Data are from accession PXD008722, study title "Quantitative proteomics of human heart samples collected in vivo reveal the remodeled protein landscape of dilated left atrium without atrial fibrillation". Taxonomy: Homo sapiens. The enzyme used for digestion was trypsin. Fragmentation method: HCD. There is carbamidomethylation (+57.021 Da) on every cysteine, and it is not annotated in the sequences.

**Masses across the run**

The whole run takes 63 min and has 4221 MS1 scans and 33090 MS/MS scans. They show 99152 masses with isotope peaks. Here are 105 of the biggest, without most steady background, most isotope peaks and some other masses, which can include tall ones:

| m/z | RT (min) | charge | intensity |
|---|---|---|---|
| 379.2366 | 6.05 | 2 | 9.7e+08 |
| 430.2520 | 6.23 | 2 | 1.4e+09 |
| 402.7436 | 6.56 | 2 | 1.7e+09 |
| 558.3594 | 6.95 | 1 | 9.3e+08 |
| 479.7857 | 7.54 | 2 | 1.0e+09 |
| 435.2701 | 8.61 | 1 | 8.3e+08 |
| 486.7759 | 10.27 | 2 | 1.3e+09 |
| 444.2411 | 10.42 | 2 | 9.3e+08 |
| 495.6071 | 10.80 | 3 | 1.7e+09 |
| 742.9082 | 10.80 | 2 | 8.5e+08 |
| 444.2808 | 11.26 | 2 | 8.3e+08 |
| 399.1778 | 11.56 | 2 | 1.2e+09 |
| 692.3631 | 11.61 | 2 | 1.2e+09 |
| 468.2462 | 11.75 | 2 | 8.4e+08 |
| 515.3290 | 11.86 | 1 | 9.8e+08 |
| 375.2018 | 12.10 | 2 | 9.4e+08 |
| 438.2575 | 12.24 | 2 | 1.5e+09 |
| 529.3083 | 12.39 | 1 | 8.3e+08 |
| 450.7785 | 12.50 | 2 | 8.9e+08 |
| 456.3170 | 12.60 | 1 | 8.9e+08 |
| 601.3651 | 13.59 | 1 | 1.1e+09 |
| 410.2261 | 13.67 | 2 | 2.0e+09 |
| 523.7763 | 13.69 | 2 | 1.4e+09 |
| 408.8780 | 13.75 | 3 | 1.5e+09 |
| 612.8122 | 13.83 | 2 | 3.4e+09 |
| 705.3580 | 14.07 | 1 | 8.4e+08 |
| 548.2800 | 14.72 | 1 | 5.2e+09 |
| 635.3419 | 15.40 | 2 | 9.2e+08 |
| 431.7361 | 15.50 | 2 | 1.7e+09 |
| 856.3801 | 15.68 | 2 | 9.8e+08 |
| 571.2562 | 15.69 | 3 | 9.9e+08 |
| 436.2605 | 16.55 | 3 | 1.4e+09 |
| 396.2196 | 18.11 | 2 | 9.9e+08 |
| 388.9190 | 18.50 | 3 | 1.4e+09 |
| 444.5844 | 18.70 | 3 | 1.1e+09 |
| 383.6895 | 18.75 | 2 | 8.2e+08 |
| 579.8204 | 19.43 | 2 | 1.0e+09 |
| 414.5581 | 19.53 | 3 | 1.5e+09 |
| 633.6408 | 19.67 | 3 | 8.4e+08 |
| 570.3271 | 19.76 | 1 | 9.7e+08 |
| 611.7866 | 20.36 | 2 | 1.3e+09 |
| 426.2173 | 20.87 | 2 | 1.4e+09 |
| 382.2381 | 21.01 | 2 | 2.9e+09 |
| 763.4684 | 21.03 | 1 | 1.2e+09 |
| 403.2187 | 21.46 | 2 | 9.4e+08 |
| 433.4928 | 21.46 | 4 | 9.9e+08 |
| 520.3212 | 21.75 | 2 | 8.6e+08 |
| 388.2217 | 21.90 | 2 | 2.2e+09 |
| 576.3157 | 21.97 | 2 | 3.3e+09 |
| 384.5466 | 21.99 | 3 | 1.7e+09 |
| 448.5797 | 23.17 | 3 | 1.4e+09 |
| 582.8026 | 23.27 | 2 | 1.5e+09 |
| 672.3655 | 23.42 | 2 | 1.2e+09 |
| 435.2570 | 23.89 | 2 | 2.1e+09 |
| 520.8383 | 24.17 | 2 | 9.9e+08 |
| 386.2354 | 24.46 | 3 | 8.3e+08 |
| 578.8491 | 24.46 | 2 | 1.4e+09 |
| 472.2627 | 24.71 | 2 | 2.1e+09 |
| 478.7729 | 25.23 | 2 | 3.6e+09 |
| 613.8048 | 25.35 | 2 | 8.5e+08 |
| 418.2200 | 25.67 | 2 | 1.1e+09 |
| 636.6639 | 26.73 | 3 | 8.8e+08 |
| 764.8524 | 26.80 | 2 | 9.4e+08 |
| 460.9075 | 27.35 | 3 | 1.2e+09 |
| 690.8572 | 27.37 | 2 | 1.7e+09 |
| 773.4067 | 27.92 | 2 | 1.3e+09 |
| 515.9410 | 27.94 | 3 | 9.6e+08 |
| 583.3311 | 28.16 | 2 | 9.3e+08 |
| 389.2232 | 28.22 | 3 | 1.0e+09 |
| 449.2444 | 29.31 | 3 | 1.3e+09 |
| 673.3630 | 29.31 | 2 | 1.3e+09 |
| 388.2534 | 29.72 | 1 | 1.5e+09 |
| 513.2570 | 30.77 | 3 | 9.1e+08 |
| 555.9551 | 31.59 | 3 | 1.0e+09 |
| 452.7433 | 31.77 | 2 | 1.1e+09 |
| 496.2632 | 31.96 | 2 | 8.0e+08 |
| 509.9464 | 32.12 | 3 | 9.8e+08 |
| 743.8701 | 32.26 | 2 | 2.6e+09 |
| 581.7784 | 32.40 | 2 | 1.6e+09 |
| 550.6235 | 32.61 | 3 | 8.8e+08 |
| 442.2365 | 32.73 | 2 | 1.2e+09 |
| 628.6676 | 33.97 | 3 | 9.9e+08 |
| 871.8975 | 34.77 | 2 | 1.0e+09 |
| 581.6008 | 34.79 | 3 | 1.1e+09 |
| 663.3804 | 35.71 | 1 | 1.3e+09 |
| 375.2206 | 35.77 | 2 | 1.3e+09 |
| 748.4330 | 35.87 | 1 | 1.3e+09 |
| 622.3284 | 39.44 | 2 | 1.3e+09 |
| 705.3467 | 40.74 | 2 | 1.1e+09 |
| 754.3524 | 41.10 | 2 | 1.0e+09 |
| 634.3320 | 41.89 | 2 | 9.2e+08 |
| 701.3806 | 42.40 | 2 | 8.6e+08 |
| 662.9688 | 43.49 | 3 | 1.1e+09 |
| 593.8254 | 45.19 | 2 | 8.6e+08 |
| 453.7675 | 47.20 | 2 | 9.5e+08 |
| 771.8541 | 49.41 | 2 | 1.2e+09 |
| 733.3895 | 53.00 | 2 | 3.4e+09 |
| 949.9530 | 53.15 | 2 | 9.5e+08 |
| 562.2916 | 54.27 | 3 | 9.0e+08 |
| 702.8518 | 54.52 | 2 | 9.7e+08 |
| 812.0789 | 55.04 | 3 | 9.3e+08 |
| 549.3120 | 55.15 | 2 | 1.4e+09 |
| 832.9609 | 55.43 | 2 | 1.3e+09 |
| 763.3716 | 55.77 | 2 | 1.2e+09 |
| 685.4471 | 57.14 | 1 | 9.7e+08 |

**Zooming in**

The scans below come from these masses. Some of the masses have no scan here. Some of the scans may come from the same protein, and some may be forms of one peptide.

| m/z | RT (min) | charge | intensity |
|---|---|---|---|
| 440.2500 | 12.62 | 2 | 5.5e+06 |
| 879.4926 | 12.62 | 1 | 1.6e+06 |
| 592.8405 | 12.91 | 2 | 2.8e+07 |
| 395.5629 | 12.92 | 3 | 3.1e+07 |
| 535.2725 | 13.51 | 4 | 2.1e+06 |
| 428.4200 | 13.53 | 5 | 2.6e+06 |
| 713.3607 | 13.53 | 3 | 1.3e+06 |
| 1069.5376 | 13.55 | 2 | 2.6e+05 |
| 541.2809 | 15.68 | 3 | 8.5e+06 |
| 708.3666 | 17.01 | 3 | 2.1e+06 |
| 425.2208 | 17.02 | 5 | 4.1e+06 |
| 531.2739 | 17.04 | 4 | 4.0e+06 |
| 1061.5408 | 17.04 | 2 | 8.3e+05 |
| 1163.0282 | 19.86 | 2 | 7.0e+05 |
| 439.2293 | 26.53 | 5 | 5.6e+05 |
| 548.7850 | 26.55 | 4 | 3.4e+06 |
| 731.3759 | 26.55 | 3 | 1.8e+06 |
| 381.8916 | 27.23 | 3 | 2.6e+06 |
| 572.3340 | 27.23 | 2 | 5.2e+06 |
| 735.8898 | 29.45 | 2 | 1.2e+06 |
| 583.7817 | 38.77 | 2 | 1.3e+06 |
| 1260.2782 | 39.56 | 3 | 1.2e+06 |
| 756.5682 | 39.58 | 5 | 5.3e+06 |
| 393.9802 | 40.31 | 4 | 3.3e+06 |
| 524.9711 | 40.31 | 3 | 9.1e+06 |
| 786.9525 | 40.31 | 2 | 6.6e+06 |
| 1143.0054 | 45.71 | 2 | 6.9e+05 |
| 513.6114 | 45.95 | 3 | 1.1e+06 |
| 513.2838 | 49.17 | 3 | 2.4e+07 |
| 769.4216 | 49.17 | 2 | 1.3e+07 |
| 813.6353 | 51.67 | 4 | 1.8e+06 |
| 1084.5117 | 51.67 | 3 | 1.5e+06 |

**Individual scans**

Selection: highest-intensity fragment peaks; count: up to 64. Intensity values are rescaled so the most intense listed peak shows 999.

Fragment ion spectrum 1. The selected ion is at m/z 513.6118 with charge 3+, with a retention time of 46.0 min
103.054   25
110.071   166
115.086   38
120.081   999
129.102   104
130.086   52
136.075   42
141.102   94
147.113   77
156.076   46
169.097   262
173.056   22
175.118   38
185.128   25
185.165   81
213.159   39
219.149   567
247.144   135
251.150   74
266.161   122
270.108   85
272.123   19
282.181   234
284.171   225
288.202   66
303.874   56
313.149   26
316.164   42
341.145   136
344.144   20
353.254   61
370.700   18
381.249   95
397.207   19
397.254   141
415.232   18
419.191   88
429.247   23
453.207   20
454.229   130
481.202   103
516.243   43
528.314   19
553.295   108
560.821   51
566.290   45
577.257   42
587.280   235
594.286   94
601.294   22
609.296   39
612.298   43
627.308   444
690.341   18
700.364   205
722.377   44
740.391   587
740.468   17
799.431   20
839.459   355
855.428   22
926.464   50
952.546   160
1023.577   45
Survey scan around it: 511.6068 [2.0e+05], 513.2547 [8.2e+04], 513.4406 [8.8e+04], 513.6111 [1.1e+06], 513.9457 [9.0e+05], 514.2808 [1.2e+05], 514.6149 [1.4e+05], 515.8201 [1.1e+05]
Peptide: FVGDPALVLN[Deamidated]DIHK, probability 98%
Assignments: 147.11: y1, 284.17: y2, 397.25: y3, 627.31: y5, 740.39: y6, 370.70: y6++, 839.46: y7, 952.55: y8, 1023.58: y9, 560.82: y10++, 247.14: b2, 419.19: b4, 516.24: b5, 587.28: b6, 700.36: b7, 799.43: b8, 129.10: y1-H2O, 130.09: y1-NH3, 266.16: y2-H2O, 609.30: y5-H2O, 722.38: y6-H2O, 219.15: a2, 141.10: internal-PA-CO, 169.10: internal-PA, 173.06: internal-GD, 185.13: internal-AL, 185.17: internal-LV-CO, 213.16: internal-LV, 251.15: internal-IH, 270.11: internal-GDP, 272.12: internal-VGD, 282.18: internal-PAL, 341.15: internal-GDPA, 344.14: internal-LN[Deamidated]D, 381.25: internal-PALV, 397.21: internal-DPAL, 481.20: internal-N[Deamidated]DIH, 110.07: imm H, 120.08: imm F

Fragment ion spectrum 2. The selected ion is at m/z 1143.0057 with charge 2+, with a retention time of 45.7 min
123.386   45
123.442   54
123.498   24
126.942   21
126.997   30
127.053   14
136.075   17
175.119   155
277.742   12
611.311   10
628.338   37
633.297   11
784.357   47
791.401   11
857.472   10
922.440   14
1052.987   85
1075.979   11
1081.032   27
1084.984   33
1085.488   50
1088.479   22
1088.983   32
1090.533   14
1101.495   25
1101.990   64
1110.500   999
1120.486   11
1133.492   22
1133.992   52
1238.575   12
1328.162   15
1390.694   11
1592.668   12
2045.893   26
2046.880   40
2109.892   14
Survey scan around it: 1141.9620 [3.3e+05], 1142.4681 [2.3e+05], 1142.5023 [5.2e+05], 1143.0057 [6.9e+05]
Peptide: unassigned

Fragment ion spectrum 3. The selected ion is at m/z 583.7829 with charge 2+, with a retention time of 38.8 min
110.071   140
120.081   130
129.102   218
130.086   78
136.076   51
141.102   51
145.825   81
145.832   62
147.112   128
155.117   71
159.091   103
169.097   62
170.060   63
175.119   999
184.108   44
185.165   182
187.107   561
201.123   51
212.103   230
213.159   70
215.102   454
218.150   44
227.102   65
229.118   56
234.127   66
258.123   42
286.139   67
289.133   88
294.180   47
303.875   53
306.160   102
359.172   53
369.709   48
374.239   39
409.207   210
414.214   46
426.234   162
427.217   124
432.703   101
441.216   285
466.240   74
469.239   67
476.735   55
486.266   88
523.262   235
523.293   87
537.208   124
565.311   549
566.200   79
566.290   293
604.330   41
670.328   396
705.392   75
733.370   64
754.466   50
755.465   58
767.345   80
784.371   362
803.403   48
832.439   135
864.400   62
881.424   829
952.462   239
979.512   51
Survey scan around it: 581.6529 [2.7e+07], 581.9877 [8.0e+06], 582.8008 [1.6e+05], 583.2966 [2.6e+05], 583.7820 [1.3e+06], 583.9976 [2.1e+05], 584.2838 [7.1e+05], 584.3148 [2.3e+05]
Peptide: not identified

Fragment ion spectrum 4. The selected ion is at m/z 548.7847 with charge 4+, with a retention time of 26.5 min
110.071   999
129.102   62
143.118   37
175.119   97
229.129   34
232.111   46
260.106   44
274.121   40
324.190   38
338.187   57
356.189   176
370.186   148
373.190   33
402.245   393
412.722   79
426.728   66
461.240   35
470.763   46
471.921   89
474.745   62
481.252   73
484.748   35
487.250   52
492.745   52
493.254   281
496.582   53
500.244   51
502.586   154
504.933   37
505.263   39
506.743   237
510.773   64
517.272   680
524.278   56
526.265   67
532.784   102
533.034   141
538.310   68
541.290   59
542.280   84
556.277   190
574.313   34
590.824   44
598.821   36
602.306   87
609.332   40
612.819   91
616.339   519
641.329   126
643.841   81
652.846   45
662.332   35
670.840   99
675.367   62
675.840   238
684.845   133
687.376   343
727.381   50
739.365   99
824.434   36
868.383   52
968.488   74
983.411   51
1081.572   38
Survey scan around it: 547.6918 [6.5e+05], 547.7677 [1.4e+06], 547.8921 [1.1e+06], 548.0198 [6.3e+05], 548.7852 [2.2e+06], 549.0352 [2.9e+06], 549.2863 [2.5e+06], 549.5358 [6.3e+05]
Peptide: RINM[Oxidation]AHLCVIGSHAVN[Deamidated]GVAR, probability 99%
Assignments: 175.12: y1, 402.25: y4, 517.27: y5, 616.34: y6, 687.38: y7, 824.43: y8, 412.72: y8++, 968.49: y10, 484.75: y10++, 1081.57: y11, 541.29: y11++, 590.82: y12++, 670.84: y13++, 727.38: y14++, 602.31: b5, 739.37: b6, 370.19: b6++, 426.73: b7++, 506.74: b8++, 556.28: b9++, 612.82: b10++, 641.33: b11++, 684.85: b12++, 502.59: b13+++, 526.27: b14+++, 229.13: y2-NH3, 500.24: y5-NH3, 662.33: y13-NH3++, 538.31: b5-CH4SO, 675.37: b6-CH4SO, 675.84: b12-H2O++, 574.31: a5, 532.78: precursor-CH4SO++++, 232.11: internal-CV-CO, 260.11: internal-CV, 274.12: internal-LC, 373.19: internal-LCV, 110.07: imm H, 533.03: precursor-CH4SO++++ isotope

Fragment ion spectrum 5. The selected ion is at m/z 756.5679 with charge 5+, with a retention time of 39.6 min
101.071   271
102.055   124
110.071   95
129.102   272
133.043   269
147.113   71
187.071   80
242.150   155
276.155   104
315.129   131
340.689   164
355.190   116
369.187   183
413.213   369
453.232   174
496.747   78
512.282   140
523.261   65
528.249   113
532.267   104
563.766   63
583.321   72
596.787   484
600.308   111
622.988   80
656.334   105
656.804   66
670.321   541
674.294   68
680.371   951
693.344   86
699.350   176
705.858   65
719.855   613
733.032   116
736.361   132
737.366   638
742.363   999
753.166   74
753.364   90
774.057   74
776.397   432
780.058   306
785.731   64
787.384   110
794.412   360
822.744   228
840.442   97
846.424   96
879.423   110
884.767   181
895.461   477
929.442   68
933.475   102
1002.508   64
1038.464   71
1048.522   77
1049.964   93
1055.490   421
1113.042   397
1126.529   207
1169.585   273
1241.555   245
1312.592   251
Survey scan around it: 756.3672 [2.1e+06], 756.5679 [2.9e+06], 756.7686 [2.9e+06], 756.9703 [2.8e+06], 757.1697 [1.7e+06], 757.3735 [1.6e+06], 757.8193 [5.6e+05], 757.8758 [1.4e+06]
Peptide: SRVQEHPASAEFVLKGETEELQAN[Deamidated]ACTNPAVHEK as its M+1 isotope, probability 90%
Assignments: 147.11: y1, 276.16: y2, 413.21: y3, 512.28: y4, 583.32: y5, 680.37: y6, 340.69: y6++, 794.41: y7, 895.46: y8, 1055.49: y9, 528.25: y9++, 1126.53: y10, 563.77: y10++, 1241.56: y11, 1312.59: y12, 656.80: y12++, 1049.96: y19++, 929.44: y25+++, 600.31: b5, 737.37: b6, 369.19: b6++, 453.23: b8++, 496.75: b9++, 532.27: b10++, 596.79: b11++, 670.32: b12++, 719.86: b13++, 776.40: b14++, 840.44: b15++, 933.48: b17++, 656.33: b18+++, 1048.52: b19++, 699.35: b19+++, 1113.04: b20++, 742.36: b20+++, 1169.59: b21++, 780.06: b21+++, 822.74: b22+++, 846.42: b23+++, 884.77: b24+++, 129.10: y1-H2O, 1038.46: y9-NH3, 523.26: b10-H2O++, 187.07: internal-GE, 242.15: internal-LQ, 315.13: internal-QAN[Deamidated], 101.07: imm Q, 102.06: imm E, 110.07: imm H, 133.04: imm C(cam)

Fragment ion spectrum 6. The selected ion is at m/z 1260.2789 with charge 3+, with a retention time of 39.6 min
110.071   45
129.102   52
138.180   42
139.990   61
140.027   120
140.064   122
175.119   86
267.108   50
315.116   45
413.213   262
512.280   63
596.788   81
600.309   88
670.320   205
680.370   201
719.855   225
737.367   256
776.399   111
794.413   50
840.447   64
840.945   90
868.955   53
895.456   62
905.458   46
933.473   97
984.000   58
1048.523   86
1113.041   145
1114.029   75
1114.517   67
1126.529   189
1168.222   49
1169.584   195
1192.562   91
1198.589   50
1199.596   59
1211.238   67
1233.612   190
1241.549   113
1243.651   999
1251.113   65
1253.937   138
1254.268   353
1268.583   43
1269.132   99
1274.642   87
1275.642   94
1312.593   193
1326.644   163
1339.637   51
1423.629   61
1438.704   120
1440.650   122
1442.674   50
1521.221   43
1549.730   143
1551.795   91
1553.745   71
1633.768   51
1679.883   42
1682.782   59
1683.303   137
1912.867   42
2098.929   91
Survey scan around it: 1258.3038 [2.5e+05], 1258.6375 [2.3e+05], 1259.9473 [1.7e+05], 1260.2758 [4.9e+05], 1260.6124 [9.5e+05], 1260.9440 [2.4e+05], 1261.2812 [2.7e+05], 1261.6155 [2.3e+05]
Peptide: SRVQEHPASAEFVLKGETEELQAN[Deamidated]ACTNPAVHEK as its M+1 isotope, probability 90%
Assignments: 413.21: y3, 512.28: y4, 680.37: y6, 794.41: y7, 895.46: y8, 1126.53: y10, 1241.55: y11, 1312.59: y12, 1440.65: y13, 1553.75: y14, 1682.78: y15, 1912.87: y17, 2098.93: y19, 1521.22: y28++, 600.31: b5, 737.37: b6, 905.46: b8, 1192.56: b11, 596.79: b11++, 1339.64: b12, 670.32: b12++, 1438.70: b13, 719.86: b13++, 1551.80: b14, 776.40: b14++, 1679.88: b15, 840.45: b15++, 868.96: b16++, 933.47: b17++, 984.00: b18++, 1048.52: b19++, 1113.04: b20++, 1169.58: b21++, 1233.61: b22++, 1269.13: b23++, 1326.64: b24++, 1549.73: b28++, 1633.77: b30++, 1683.30: b31++, 129.10: y1-H2O, 1423.63: y13-NH3, 1253.94: precursor-H2O+++, 1254.27: precursor-NH3+++, 267.11: internal-EH, 110.07: imm H, 840.95: b15++ isotope

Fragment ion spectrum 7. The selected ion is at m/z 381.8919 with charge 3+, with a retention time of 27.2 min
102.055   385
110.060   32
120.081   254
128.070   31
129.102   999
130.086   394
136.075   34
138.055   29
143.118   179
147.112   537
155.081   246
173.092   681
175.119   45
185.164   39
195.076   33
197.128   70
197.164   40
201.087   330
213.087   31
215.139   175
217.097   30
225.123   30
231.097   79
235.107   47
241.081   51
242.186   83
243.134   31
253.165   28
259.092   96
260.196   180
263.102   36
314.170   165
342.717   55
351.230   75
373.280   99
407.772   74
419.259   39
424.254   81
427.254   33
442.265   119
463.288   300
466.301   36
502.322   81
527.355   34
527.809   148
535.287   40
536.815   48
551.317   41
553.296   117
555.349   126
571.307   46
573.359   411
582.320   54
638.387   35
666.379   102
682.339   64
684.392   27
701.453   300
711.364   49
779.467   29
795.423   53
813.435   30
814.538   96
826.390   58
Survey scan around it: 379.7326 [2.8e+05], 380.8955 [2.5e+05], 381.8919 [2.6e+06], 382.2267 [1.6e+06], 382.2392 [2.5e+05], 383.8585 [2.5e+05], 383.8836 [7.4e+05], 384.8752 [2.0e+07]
Peptide: AEELKAELLK, probability 99%
Assignments: 147.11: y1, 260.20: y2, 373.28: y3, 502.32: y4, 573.36: y5, 701.45: y6, 351.23: y6++, 814.54: y7, 407.77: y7++, 536.82: y9++, 201.09: b2, 571.31: b5, 129.10: y1-H2O, 130.09: y1-NH3, 242.19: y2-H2O, 555.35: y5-H2O, 342.72: y6-NH3++, 463.29: y8-H2O++, 527.81: y9-H2O++, 553.30: b5-H2O, 173.09: a2, 215.14: internal-EL-CO, 225.12: internal-EL-H2O, 231.10: internal-EE-CO, 241.08: internal-EE-H2O, 243.13: internal-EL, 259.09: internal-EE, 314.17: internal-AEL, 427.25: internal-AELL, 442.27: internal-ELKA, 102.06: imm E
Likely interfering peptide: GLFDEYGSKK, 3+, precursor 381.86. Ions: 419.26: y4, 582.32: y5, 711.36: y6, 826.39: y7

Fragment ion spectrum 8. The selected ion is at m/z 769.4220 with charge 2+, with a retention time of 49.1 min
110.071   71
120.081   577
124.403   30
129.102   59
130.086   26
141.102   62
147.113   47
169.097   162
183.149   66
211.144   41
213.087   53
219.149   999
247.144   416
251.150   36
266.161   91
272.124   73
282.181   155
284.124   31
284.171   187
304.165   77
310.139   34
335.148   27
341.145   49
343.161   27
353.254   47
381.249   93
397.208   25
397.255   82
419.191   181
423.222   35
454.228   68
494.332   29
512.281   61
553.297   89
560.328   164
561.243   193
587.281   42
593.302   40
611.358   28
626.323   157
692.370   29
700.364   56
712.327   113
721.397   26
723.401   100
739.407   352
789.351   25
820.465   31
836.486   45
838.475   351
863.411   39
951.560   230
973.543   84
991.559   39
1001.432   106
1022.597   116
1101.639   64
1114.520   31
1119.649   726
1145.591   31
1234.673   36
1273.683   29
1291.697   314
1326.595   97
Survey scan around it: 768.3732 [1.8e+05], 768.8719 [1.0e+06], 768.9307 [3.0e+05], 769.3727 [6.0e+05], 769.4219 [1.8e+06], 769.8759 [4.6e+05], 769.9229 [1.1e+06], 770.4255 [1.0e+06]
Compared with scan 1, this peptide measures about 0.98 Da lighter. Recurring here: scan 1's b2, b4, b6, b7, y1, y2 and y3. Moved by the same mass: that scan's y5 to 626.32, y6 to 739.41, y7 to 838.48, y8 to 951.56, y9 to 1022.60.
Peptide: FVGDPALVLNDIHK, probability 99%
Assignments: 147.11: y1, 284.17: y2, 397.26: y3, 512.28: y4, 626.32: y5, 739.41: y6, 838.48: y7, 951.56: y8, 1022.60: y9, 1119.65: y10, 560.33: y10++, 1234.67: y11, 1291.70: y12, 247.14: b2, 304.17: b3, 419.19: b4, 587.28: b6, 700.36: b7, 129.10: y1-H2O, 130.09: y1-NH3, 266.16: y2-H2O, 721.40: y6-H2O, 820.47: y7-H2O, 1101.64: y10-H2O, 1273.68: y12-H2O, 219.15: a2, 141.10: internal-PA-CO, 169.10: internal-PA, 213.09: internal-DP, 251.15: internal-IH, 272.12: internal-VGD, 282.18: internal-PAL, 284.12: internal-DPA, 341.15: internal-GDPA, 343.16: internal-LND, 381.25: internal-PALV, 397.21: internal-DPAL, 494.33: internal-PALVL, 110.07: imm H, 120.08: imm F

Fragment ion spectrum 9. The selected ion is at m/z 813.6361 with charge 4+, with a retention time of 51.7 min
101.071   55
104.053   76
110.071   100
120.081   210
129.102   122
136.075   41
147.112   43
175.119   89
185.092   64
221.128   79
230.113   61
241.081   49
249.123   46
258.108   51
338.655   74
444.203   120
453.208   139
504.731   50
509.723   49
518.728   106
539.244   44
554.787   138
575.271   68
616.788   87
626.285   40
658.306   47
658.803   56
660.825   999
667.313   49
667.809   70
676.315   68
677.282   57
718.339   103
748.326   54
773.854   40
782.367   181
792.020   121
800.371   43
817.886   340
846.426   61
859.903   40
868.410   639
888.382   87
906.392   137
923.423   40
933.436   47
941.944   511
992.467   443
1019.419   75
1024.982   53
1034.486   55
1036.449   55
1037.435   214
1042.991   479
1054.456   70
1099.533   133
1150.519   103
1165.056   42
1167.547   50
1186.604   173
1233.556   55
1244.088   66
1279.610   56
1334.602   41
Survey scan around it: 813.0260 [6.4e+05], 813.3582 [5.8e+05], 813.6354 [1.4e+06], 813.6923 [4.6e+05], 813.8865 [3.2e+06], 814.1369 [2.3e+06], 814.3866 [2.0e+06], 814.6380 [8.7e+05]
Peptide: QEEGLHAGTMLTTFTAQDPDRYMQQNIR, probability 99%
Assignments: 175.12: y1, 554.79: y8++, 660.83: y10++, 718.34: y11++, 782.37: y12++, 817.89: y13++, 868.41: y14++, 941.94: y15++, 992.47: y16++, 1042.99: y17++, 1099.53: y18++, 1165.06: y19++, 1244.09: y21++, 1279.61: y22++, 258.11: b2, 923.42: b9, 1054.46: b10, 1167.55: b11, 773.85: y12-NH3++, 859.90: y14-NH3++, 933.44: y15-NH3++, 1034.49: y17-NH3++, 241.08: b2-NH3, 539.24: b5-H2O, 677.28: b6-NH3, 338.66: b6-H2O++, 748.33: b7-NH3, 906.39: b9-NH3, 453.21: b9-H2O++, 1036.45: b10-H2O, 1037.44: b10-NH3, 518.73: b10-H2O++, 575.27: b11-H2O++, 626.29: b12-NH3++, 800.37: b15-H2O++, 101.07: a1, 230.11: a2, 221.13: internal-TF-CO, 249.12: internal-TF, 104.05: imm M, 110.07: imm H, 120.08: imm F, 136.08: imm Y

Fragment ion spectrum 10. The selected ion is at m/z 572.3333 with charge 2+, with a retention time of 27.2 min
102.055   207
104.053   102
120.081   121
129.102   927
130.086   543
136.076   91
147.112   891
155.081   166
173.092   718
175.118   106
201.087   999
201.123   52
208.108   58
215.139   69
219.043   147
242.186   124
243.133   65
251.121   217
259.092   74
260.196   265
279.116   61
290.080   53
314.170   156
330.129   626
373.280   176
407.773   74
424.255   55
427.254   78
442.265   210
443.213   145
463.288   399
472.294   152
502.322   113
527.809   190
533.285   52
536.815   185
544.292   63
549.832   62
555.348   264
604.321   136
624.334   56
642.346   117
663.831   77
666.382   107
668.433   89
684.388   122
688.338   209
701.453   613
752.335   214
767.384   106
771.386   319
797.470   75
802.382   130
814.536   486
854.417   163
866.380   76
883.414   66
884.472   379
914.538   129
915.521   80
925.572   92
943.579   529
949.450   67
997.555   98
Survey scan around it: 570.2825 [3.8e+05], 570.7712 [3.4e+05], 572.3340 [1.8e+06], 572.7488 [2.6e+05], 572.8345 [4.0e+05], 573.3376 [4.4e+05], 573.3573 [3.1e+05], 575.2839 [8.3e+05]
Same neutral mass as scan 7, in a different charge state and at about the same time. The peaks in common include scan 7's y1, y2, y3, y4, y6, y7, y7++ and y9++.
Peptide: AEELKAELLK, probability 99%
Assignments: 147.11: y1, 260.20: y2, 373.28: y3, 502.32: y4, 701.45: y6, 814.54: y7, 407.77: y7++, 943.58: y8, 472.29: y8++, 536.82: y9++, 201.09: b2, 330.13: b3, 443.21: b4, 642.35: b6, 771.39: b7, 884.47: b8, 997.56: b9, 129.10: y1-H2O, 130.09: y1-NH3, 242.19: y2-H2O, 555.35: y5-H2O, 925.57: y8-H2O, 463.29: y8-H2O++, 527.81: y9-H2O++, 624.33: b6-H2O, 173.09: a2, 215.14: internal-EL-CO, 243.13: internal-EL, 259.09: internal-EE, 314.17: internal-AEL, 427.25: internal-AELL, 442.27: internal-ELKA, 102.06: imm E

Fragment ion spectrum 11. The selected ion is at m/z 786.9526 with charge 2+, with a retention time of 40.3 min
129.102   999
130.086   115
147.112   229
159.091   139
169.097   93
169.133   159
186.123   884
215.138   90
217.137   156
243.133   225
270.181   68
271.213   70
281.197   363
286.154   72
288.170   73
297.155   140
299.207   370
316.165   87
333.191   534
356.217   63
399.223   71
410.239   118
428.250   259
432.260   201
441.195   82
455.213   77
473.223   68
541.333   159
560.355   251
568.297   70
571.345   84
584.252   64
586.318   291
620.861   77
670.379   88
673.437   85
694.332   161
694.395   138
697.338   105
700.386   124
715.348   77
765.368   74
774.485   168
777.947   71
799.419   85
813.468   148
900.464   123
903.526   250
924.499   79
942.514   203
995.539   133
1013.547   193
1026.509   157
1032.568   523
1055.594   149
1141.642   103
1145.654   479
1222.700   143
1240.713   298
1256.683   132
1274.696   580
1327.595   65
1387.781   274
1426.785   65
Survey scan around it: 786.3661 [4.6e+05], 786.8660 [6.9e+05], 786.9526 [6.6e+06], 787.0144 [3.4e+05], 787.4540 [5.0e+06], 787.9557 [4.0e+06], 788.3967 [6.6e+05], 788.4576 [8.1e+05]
Peptide: GKIELEETIKVWK, probability 99%
Assignments: 147.11: y1, 333.19: y2, 432.26: y3, 560.36: y4, 673.44: y5, 774.49: y6, 903.53: y7, 1032.57: y8, 1145.65: y9, 1274.70: y10, 1387.78: y11, 694.40: y11++, 186.12: b2, 299.21: b3, 428.25: b4, 541.33: b5, 670.38: b6, 799.42: b7, 900.46: b8, 1013.55: b9, 1141.64: b10, 1240.71: b11, 620.86: b11++, 1426.79: b12, 129.10: y1-H2O, 130.09: y1-NH3, 316.17: y2-NH3, 1256.68: y10-H2O, 169.10: b2-NH3, 281.20: b3-H2O, 410.24: b4-H2O, 995.54: b9-H2O, 1222.70: b11-H2O, 271.21: a3, 777.95: precursor-H2O++, 215.14: internal-TI, 243.13: internal-IE, 286.15: internal-VW, 356.22: internal-IEL, 473.22: internal-LEET, 159.09: imm W

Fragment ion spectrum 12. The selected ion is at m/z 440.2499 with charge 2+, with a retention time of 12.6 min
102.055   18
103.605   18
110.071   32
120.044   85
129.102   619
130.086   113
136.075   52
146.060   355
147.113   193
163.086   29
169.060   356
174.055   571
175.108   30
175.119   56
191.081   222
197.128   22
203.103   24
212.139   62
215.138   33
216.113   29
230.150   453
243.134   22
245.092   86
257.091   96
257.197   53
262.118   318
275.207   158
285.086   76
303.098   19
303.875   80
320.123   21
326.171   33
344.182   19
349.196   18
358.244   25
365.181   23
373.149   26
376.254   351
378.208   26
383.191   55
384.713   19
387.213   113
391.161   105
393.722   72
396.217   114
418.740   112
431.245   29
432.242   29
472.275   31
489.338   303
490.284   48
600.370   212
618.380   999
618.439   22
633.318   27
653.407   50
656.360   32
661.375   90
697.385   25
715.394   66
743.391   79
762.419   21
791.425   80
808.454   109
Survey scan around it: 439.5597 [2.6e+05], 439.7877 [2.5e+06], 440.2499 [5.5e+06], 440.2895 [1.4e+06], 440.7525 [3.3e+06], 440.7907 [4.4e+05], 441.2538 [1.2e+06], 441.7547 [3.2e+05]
Peptide: AW[Trp->Kynurenin]EITKK, probability 90%
Assignments: 147.11: y1, 275.21: y2, 376.25: y3, 489.34: y4, 618.38: y5, 808.45: y6, 262.12: b2, 391.16: b3, 129.10: y1-H2O, 130.09: y1-NH3, 257.20: y2-H2O, 358.24: y3-H2O, 600.37: y5-H2O, 791.43: y6-NH3, 396.22: y6-NH3++, 373.15: b3-H2O, 431.25: precursor-H2O++, 197.13: internal-IT-H2O, 212.14: internal-TK-H2O, 215.14: internal-IT, 230.15: internal-TK, 243.13: internal-EI, 320.12: internal-W[Trp->Kynurenin]E, 326.17: internal-EIT-H2O, 344.18: internal-EIT, 472.28: internal-EITK, 102.06: imm E

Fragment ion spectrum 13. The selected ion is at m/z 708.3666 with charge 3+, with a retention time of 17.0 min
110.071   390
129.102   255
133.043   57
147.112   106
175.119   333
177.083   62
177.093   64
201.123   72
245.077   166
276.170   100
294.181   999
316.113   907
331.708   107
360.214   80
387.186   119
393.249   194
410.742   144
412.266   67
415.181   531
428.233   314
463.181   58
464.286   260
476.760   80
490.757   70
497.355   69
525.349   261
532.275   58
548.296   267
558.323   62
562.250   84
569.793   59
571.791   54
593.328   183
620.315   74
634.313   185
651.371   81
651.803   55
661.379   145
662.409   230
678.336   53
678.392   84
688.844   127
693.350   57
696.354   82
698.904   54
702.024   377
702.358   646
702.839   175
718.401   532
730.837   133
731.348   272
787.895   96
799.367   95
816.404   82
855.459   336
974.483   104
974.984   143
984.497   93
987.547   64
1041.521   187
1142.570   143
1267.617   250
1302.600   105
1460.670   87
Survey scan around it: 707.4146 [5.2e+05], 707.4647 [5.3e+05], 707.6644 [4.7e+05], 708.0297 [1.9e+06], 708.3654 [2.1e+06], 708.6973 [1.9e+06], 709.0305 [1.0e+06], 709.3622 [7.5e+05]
Peptide: RALALHGTCTGEHGIGMGKR as its M+1 isotope, probability 99%
Assignments: 175.12: y1, 548.30: y5, 661.38: y6, 718.40: y7, 855.46: y8, 428.23: y8++, 984.50: y9, 1041.52: y10, 1142.57: y11, 571.79: y11++, 1302.60: y12, 651.80: y12++, 1460.67: y14, 730.84: y14++, 799.37: y15++, 412.27: b4, 525.35: b5, 662.41: b6, 331.71: b6++, 360.21: b7++, 410.74: b8++, 490.76: b9++, 569.79: b11++, 1267.62: b12, 634.31: b12++, 702.84: b13++, 731.35: b14++, 787.90: b15++, 816.40: b16++, 974.48: b19++, 974.98: y19-NH3++, 532.28: b10-H2O++, 497.36: a5, 702.02: precursor-H2O+++, 702.36: precursor-NH3+++, 110.07: imm H, 133.04: imm C(cam)

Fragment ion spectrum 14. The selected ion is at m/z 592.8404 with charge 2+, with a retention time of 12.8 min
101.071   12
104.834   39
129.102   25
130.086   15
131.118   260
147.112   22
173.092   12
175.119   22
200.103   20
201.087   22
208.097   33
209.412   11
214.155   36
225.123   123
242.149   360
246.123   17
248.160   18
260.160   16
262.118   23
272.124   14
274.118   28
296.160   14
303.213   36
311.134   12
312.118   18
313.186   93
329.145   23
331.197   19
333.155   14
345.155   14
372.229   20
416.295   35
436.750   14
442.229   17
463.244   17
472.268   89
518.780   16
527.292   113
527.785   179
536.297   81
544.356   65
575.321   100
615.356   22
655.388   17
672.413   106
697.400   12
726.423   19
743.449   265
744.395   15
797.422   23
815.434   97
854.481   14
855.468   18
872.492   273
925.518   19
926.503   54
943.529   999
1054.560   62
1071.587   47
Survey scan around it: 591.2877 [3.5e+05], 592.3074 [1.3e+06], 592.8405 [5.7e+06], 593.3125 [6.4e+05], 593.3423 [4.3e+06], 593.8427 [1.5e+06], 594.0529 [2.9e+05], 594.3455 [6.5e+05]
Peptide: LQAEAQQLRK, probability 99%
Assignments: 147.11: y1, 303.21: y2, 416.30: y3, 544.36: y4, 672.41: y5, 743.45: y6, 372.23: y6++, 872.49: y7, 436.75: y7++, 943.53: y8, 472.27: y8++, 1071.59: y9, 536.30: y9++, 242.15: b2, 313.19: b3, 442.23: b4, 129.10: y1-H2O, 130.09: y1-NH3, 655.39: y5-NH3, 726.42: y6-NH3, 854.48: y7-H2O, 855.47: y7-NH3, 925.52: y8-H2O, 926.50: y8-NH3, 1054.56: y9-NH3, 527.29: y9-H2O++, 527.79: y9-NH3++, 225.12: b2-NH3, 296.16: b3-NH3, 214.16: a2, 173.09: internal-AE-CO, 200.10: internal-QA, 201.09: internal-AE, 272.12: internal-AEA, 311.13: internal-QAE-H2O, 329.15: internal-QAE, 101.07: imm Q

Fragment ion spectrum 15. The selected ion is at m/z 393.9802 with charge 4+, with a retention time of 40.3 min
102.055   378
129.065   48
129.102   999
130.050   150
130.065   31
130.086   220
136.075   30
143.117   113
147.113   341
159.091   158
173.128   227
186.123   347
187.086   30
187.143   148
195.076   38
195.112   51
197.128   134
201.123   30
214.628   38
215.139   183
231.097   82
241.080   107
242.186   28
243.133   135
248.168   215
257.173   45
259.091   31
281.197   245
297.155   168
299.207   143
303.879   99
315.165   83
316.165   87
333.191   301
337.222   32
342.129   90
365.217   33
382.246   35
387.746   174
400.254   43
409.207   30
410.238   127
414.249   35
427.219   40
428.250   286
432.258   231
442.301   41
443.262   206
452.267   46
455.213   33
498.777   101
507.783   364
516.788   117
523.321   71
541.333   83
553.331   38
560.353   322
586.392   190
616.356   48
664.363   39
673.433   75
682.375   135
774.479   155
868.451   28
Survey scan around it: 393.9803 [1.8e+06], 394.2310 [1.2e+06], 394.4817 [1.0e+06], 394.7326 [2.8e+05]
The same neutral mass as scan 11, at another charge and at about the same time. Recurring here: that scan's b4, b5, y1, y2, y3, y4, y5 and y6.
Peptide: GKIELEETIKVWK, probability 99%
Assignments: 147.11: y1, 333.19: y2, 432.26: y3, 560.35: y4, 673.43: y5, 337.22: y5++, 774.48: y6, 387.75: y6++, 452.27: y7++, 516.79: y8++, 186.12: b2, 299.21: b3, 428.25: b4, 214.63: b4++, 541.33: b5, 129.10: y1-H2O, 130.09: y1-NH3, 316.17: y2-NH3, 414.25: y3-H2O, 443.26: y7-H2O++, 507.78: y8-H2O++, 281.20: b3-H2O, 410.24: b4-H2O, 523.32: b5-H2O, 400.25: a4, 187.14: internal-TI-CO, 197.13: internal-TI-H2O, 215.14: internal-TI, 231.10: internal-ET, 241.08: internal-EE-H2O, 242.19: internal-KI, 243.13: internal-IE, 259.09: internal-EE, 442.30: internal-TIKV, 102.06: imm E, 159.09: imm W

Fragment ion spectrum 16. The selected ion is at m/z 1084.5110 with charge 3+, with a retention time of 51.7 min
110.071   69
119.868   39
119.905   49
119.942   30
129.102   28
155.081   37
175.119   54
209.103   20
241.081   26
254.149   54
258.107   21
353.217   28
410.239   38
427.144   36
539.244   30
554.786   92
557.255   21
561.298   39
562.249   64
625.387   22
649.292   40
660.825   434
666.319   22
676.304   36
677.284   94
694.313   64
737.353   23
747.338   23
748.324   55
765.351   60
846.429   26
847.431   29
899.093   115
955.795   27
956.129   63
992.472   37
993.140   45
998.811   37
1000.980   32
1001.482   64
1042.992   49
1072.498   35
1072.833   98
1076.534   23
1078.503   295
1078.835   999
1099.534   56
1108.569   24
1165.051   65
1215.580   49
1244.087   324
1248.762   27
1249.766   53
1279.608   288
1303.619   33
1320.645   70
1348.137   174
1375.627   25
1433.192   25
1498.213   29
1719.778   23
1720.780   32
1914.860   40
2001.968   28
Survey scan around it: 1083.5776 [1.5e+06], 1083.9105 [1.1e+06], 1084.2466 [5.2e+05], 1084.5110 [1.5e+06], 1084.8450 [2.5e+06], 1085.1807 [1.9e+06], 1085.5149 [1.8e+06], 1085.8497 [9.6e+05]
The same neutral mass as scan 9, at another charge and at about the same time. The peaks in common include scan 9's y8++, y10++, y16++, y17++, y18++, y19++, y21++ and y22++.
Peptide: QEEGLHAGTMLTTFTAQDPDRYMQQNIR, probability 90%
Assignments: 175.12: y1, 1108.57: y8, 554.79: y8++, 1320.65: y10, 660.83: y10++, 992.47: y16++, 1042.99: y17++, 1099.53: y18++, 1165.05: y19++, 1215.58: y20++, 1244.09: y21++, 1279.61: y22++, 1348.14: y23++, 1433.19: y25++, 955.80: y25+++, 998.81: y26+++, 258.11: b2, 557.26: b5, 694.31: b6, 765.35: b7, 1303.62: y10-NH3, 241.08: b2-NH3, 427.14: b4-NH3, 539.24: b5-H2O, 676.30: b6-H2O, 677.28: b6-NH3, 747.34: b7-H2O, 748.32: b7-NH3, 1914.86: b18-NH3, 666.32: a6, 737.35: a7, 1078.50: precursor-H2O+++, 1078.84: precursor-NH3+++, 209.10: internal-HA, 110.07: imm H, 956.13: y25+++ isotope

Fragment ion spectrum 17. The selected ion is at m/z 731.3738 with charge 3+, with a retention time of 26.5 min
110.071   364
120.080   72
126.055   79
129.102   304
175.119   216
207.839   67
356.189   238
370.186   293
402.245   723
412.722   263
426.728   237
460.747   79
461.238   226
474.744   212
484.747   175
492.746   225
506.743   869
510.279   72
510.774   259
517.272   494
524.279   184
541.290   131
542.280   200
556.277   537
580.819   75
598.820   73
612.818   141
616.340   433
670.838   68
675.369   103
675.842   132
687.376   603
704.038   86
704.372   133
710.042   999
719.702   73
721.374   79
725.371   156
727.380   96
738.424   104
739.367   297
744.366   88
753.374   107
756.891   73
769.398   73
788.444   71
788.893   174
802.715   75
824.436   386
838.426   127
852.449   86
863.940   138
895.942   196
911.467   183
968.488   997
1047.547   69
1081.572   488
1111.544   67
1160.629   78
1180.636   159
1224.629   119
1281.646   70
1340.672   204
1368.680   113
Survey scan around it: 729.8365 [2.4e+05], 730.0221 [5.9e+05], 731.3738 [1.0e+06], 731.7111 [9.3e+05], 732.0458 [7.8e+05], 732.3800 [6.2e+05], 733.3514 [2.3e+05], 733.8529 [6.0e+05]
Same neutral mass as scan 4, in a different charge state and at about the same time. The peaks in common include that scan's y8, y8++, y10, y10++, y11, y11++, y13++ and y14++.
Peptide: RINM[Oxidation]AHLCVIGSHAVN[Deamidated]GVAR, probability 98%
Assignments: 175.12: y1, 402.25: y4, 517.27: y5, 616.34: y6, 687.38: y7, 824.44: y8, 412.72: y8++, 911.47: y9, 968.49: y10, 484.75: y10++, 1081.57: y11, 541.29: y11++, 1180.64: y12, 1340.67: y13, 670.84: y13++, 727.38: y14++, 739.37: b6, 370.19: b6++, 852.45: b7, 426.73: b7++, 506.74: b8++, 1111.54: b9, 556.28: b9++, 1224.63: b10, 612.82: b10++, 1281.65: b11, 1368.68: b12, 753.37: b13++, 788.89: b14++, 838.43: b15++, 895.94: b16++, 675.37: b6-CH4SO, 1047.55: b9-CH4SO, 1160.63: b10-CH4SO, 675.84: b12-H2O++, 744.37: b13-H2O++, 710.04: precursor-CH4SO+++, 725.37: precursor-H2O+++, 110.07: imm H

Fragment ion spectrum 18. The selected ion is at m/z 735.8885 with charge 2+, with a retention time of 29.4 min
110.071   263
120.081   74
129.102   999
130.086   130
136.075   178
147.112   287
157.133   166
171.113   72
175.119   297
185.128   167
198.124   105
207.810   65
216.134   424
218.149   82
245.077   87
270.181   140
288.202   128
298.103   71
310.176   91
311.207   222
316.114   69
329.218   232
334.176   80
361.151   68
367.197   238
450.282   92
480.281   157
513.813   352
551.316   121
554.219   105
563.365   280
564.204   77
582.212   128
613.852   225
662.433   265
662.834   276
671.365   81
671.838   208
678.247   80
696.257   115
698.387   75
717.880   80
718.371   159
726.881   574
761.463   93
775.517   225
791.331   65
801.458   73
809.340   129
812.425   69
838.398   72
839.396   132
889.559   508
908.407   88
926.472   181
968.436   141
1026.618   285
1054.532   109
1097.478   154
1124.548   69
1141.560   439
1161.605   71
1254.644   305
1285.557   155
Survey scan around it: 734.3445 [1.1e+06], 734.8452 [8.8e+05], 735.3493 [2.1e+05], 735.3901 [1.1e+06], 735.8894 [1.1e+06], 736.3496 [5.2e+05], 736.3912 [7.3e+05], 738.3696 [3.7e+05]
Peptide: EDAEHNLVLFRK, probability 99%
Assignments: 147.11: y1, 450.28: y3, 563.37: y4, 662.43: y5, 775.52: y6, 889.56: y7, 1026.62: y8, 513.81: y8++, 613.85: y10++, 671.37: y11++, 245.08: b2, 316.11: b3, 582.21: b5, 696.26: b6, 809.34: b7, 908.41: b8, 662.83: b11++, 129.10: y1-H2O, 130.09: y1-NH3, 298.10: b3-H2O, 564.20: b5-H2O, 678.25: b6-H2O, 791.33: b7-H2O, 554.22: a5, 726.88: precursor-H2O++, 110.07: imm H, 120.08: imm F

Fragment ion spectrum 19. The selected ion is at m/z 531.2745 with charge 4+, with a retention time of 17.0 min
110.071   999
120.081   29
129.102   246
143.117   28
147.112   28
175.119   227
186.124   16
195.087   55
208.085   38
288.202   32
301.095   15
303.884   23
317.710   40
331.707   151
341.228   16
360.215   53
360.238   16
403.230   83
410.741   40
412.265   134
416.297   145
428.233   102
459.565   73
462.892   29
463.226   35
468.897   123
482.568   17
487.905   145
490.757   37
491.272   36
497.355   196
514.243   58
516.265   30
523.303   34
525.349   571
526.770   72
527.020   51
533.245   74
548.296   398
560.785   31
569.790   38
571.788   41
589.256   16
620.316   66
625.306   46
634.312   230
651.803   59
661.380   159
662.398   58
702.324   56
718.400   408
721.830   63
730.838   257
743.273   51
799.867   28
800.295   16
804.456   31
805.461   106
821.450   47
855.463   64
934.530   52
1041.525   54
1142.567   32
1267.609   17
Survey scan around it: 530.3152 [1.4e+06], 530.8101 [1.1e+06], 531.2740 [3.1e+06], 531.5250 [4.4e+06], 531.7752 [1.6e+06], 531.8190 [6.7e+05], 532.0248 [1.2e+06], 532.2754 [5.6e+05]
Peptide: RALALHGTCTGEHGIGMGKR, probability 99%
Assignments: 175.12: y1, 360.24: y3, 491.27: y4, 548.30: y5, 661.38: y6, 718.40: y7, 855.46: y8, 428.23: y8++, 1041.53: y10, 1142.57: y11, 571.79: y11++, 651.80: y12++, 702.32: y13++, 730.84: y14++, 533.25: y15+++, 341.23: b3, 412.27: b4, 525.35: b5, 331.71: b6++, 360.22: b7++, 410.74: b8++, 490.76: b9++, 569.79: b11++, 1267.61: b12, 634.31: b12++, 468.90: b13+++, 487.91: b14+++, 721.83: y14-H2O++, 560.79: b11-H2O++, 625.31: b12-H2O++, 497.36: a5, 526.77: precursor-H2O++++, 527.02: precursor-NH3++++, 186.12: internal-GK, 195.09: internal-HG, 110.07: imm H

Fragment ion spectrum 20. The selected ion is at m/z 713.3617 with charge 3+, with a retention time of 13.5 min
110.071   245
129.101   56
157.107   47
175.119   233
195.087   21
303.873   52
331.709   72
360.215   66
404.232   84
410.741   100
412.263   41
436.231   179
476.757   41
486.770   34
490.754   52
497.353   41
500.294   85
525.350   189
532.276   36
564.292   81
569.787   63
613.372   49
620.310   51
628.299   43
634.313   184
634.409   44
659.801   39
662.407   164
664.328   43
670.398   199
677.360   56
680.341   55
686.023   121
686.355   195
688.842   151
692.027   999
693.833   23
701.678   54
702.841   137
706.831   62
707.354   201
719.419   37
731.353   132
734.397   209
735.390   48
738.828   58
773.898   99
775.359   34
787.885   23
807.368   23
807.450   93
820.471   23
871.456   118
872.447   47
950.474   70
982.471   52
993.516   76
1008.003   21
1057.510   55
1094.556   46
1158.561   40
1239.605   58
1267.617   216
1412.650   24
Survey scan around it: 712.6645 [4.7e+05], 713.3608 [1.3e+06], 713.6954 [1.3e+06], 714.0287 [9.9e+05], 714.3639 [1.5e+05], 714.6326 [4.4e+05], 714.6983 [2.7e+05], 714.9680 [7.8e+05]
Compared with scan 19, this peptide measures about 15.99 Da heavier. Shared peaks include that scan's b6++, b7++, b8++, b9++, b11++, b12, b12++ and y1. Moved by the same mass, divided by the ion's charge: that scan's y5 to 564.29, y7 to 734.40, y8 to 871.46, y8++ to 436.23, y10 to 1057.51.
Peptide: RALALHGTCTGEHGIGM[Oxidation]GKR, probability 99%
Assignments: 175.12: y1, 564.29: y5, 734.40: y7, 871.46: y8, 436.23: y8++, 1057.51: y10, 1158.56: y11, 659.80: y12++, 738.83: y14++, 807.37: y15++, 412.26: b4, 525.35: b5, 662.41: b6, 331.71: b6++, 719.42: b7, 360.22: b7++, 820.47: b8, 410.74: b8++, 490.75: b9++, 569.79: b11++, 1267.62: b12, 634.31: b12++, 702.84: b13++, 731.35: b14++, 787.89: b15++, 982.47: b19++, 157.11: y1-H2O, 500.29: y5-CH4SO, 613.37: y6-CH4SO, 670.40: y7-CH4SO, 807.45: y8-CH4SO, 404.23: y8-CH4SO++, 993.52: y10-CH4SO, 706.83: y14-CH4SO++, 532.28: b10-H2O++, 693.83: b13-H2O++, 497.35: a5, 634.41: a6, 692.03: precursor-CH4SO+++, 707.35: precursor-H2O+++, 195.09: internal-HG, 110.07: imm H

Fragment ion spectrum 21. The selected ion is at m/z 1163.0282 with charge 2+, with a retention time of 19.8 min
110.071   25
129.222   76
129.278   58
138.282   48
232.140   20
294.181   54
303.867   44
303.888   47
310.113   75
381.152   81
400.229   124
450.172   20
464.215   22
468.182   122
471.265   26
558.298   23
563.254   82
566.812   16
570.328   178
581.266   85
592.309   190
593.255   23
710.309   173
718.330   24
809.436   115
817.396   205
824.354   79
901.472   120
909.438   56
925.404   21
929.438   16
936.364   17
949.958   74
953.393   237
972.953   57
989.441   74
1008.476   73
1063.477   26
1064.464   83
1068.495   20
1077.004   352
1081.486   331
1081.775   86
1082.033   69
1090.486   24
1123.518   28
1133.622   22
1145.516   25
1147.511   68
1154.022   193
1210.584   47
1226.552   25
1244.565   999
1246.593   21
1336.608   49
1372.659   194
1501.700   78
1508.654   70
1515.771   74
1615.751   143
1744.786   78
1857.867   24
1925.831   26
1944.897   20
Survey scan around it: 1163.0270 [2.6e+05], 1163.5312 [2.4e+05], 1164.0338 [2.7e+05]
Peptide: GDHASLENEKPGTGDVCSAPAGR, probability 99%
Assignments: 232.14: y2, 400.23: y4, 471.27: y5, 558.30: y6, 718.33: y7, 817.40: y8, 989.44: y10, 1090.49: y11, 1147.51: y12, 1244.57: y13, 1372.66: y14, 1501.70: y15, 1615.75: y16, 1744.79: y17, 1857.87: y18, 929.44: y18++, 1944.90: y19, 972.95: y19++, 1008.48: y20++, 1077.00: y21++, 310.11: b3, 381.15: b4, 468.18: b5, 581.27: b6, 710.31: b7, 824.35: b8, 953.39: b9, 1081.49: b10, 1336.61: b13, 1508.65: b15, 1925.83: b19, 1226.55: y13-H2O, 1068.50: y21-NH3++, 450.17: b5-H2O, 563.25: b6-H2O, 936.36: b9-NH3, 1063.48: b10-H2O, 1064.46: b10-NH3, 925.40: a9, 1154.02: precursor-H2O++, 110.07: imm H

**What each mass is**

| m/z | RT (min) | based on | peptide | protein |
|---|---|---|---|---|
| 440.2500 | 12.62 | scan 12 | AW[Trp->Kynurenin]EITKK | PYGB |
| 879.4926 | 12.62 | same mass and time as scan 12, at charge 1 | AW[Trp->Kynurenin]EITKK | PYGB |
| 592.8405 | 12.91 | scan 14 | LQAEAQQLRK | CDC37 |
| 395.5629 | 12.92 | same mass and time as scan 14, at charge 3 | LQAEAQQLRK | CDC37 |
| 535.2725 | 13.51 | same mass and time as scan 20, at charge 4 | RALALHGTCTGEHGIGM[Oxidation]GKR | LDHD |
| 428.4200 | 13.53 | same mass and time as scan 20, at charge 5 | RALALHGTCTGEHGIGM[Oxidation]GKR | LDHD |
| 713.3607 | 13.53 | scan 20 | RALALHGTCTGEHGIGM[Oxidation]GKR | LDHD |
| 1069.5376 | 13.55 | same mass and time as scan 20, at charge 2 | RALALHGTCTGEHGIGM[Oxidation]GKR | LDHD |
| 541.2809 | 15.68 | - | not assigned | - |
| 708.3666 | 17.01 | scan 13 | RALALHGTCTGEHGIGMGKR as its M+1 isotope | LDHD |
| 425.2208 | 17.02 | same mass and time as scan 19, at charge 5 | RALALHGTCTGEHGIGMGKR | LDHD |
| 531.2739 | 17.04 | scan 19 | RALALHGTCTGEHGIGMGKR | LDHD |
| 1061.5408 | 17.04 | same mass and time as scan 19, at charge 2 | RALALHGTCTGEHGIGMGKR | LDHD |
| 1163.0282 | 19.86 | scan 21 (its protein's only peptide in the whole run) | GDHASLENEKPGTGDVCSAPAGR | RFTN1 (rests on one peptide) |
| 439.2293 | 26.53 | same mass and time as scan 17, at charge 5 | RINM[Oxidation]AHLCVIGSHAVN[Deamidated]GVAR | PYGB |
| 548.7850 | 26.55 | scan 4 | RINM[Oxidation]AHLCVIGSHAVN[Deamidated]GVAR | PYGB |
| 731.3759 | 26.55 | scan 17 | RINM[Oxidation]AHLCVIGSHAVN[Deamidated]GVAR | PYGB |
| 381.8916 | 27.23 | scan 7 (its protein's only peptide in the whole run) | AEELKAELLK | STAMBP (rests on one peptide) |
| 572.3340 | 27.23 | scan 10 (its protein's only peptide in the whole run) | AEELKAELLK | STAMBP (rests on one peptide) |
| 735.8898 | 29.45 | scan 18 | EDAEHNLVLFRK | PRPH |
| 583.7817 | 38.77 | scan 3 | not assigned | - |
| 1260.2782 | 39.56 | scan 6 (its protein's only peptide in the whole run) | SRVQEHPASAEFVLKGETEELQAN[Deamidated]ACTNPAVHEK as its M+1 isotope | COQ3 (rests on one peptide) |
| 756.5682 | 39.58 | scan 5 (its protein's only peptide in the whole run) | SRVQEHPASAEFVLKGETEELQAN[Deamidated]ACTNPAVHEK as its M+1 isotope | COQ3 (rests on one peptide) |
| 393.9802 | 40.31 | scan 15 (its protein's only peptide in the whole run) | GKIELEETIKVWK | NDUFA6 (rests on one peptide) |
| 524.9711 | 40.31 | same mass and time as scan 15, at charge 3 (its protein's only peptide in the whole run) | GKIELEETIKVWK | NDUFA6 (rests on one peptide) |
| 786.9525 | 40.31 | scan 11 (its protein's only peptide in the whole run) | GKIELEETIKVWK | NDUFA6 (rests on one peptide) |
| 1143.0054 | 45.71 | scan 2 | not assigned | - |
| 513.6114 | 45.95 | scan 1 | FVGDPALVLN[Deamidated]DIHK | DAG1 |
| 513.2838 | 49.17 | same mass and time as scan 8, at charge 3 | FVGDPALVLNDIHK | DAG1 |
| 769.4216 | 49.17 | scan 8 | FVGDPALVLNDIHK | DAG1 |
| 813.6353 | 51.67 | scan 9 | QEEGLHAGTMLTTFTAQDPDRYMQQNIR | CDH2 |
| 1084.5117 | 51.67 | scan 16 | QEEGLHAGTMLTTFTAQDPDRYMQQNIR | CDH2 |

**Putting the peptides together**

- Scans 4, 12 and 17: 2 peptides of Glycogen phosphorylase, brain form (PYGB, P11216). These scans cover residues 365-371 and 439-458 of its 843 residues.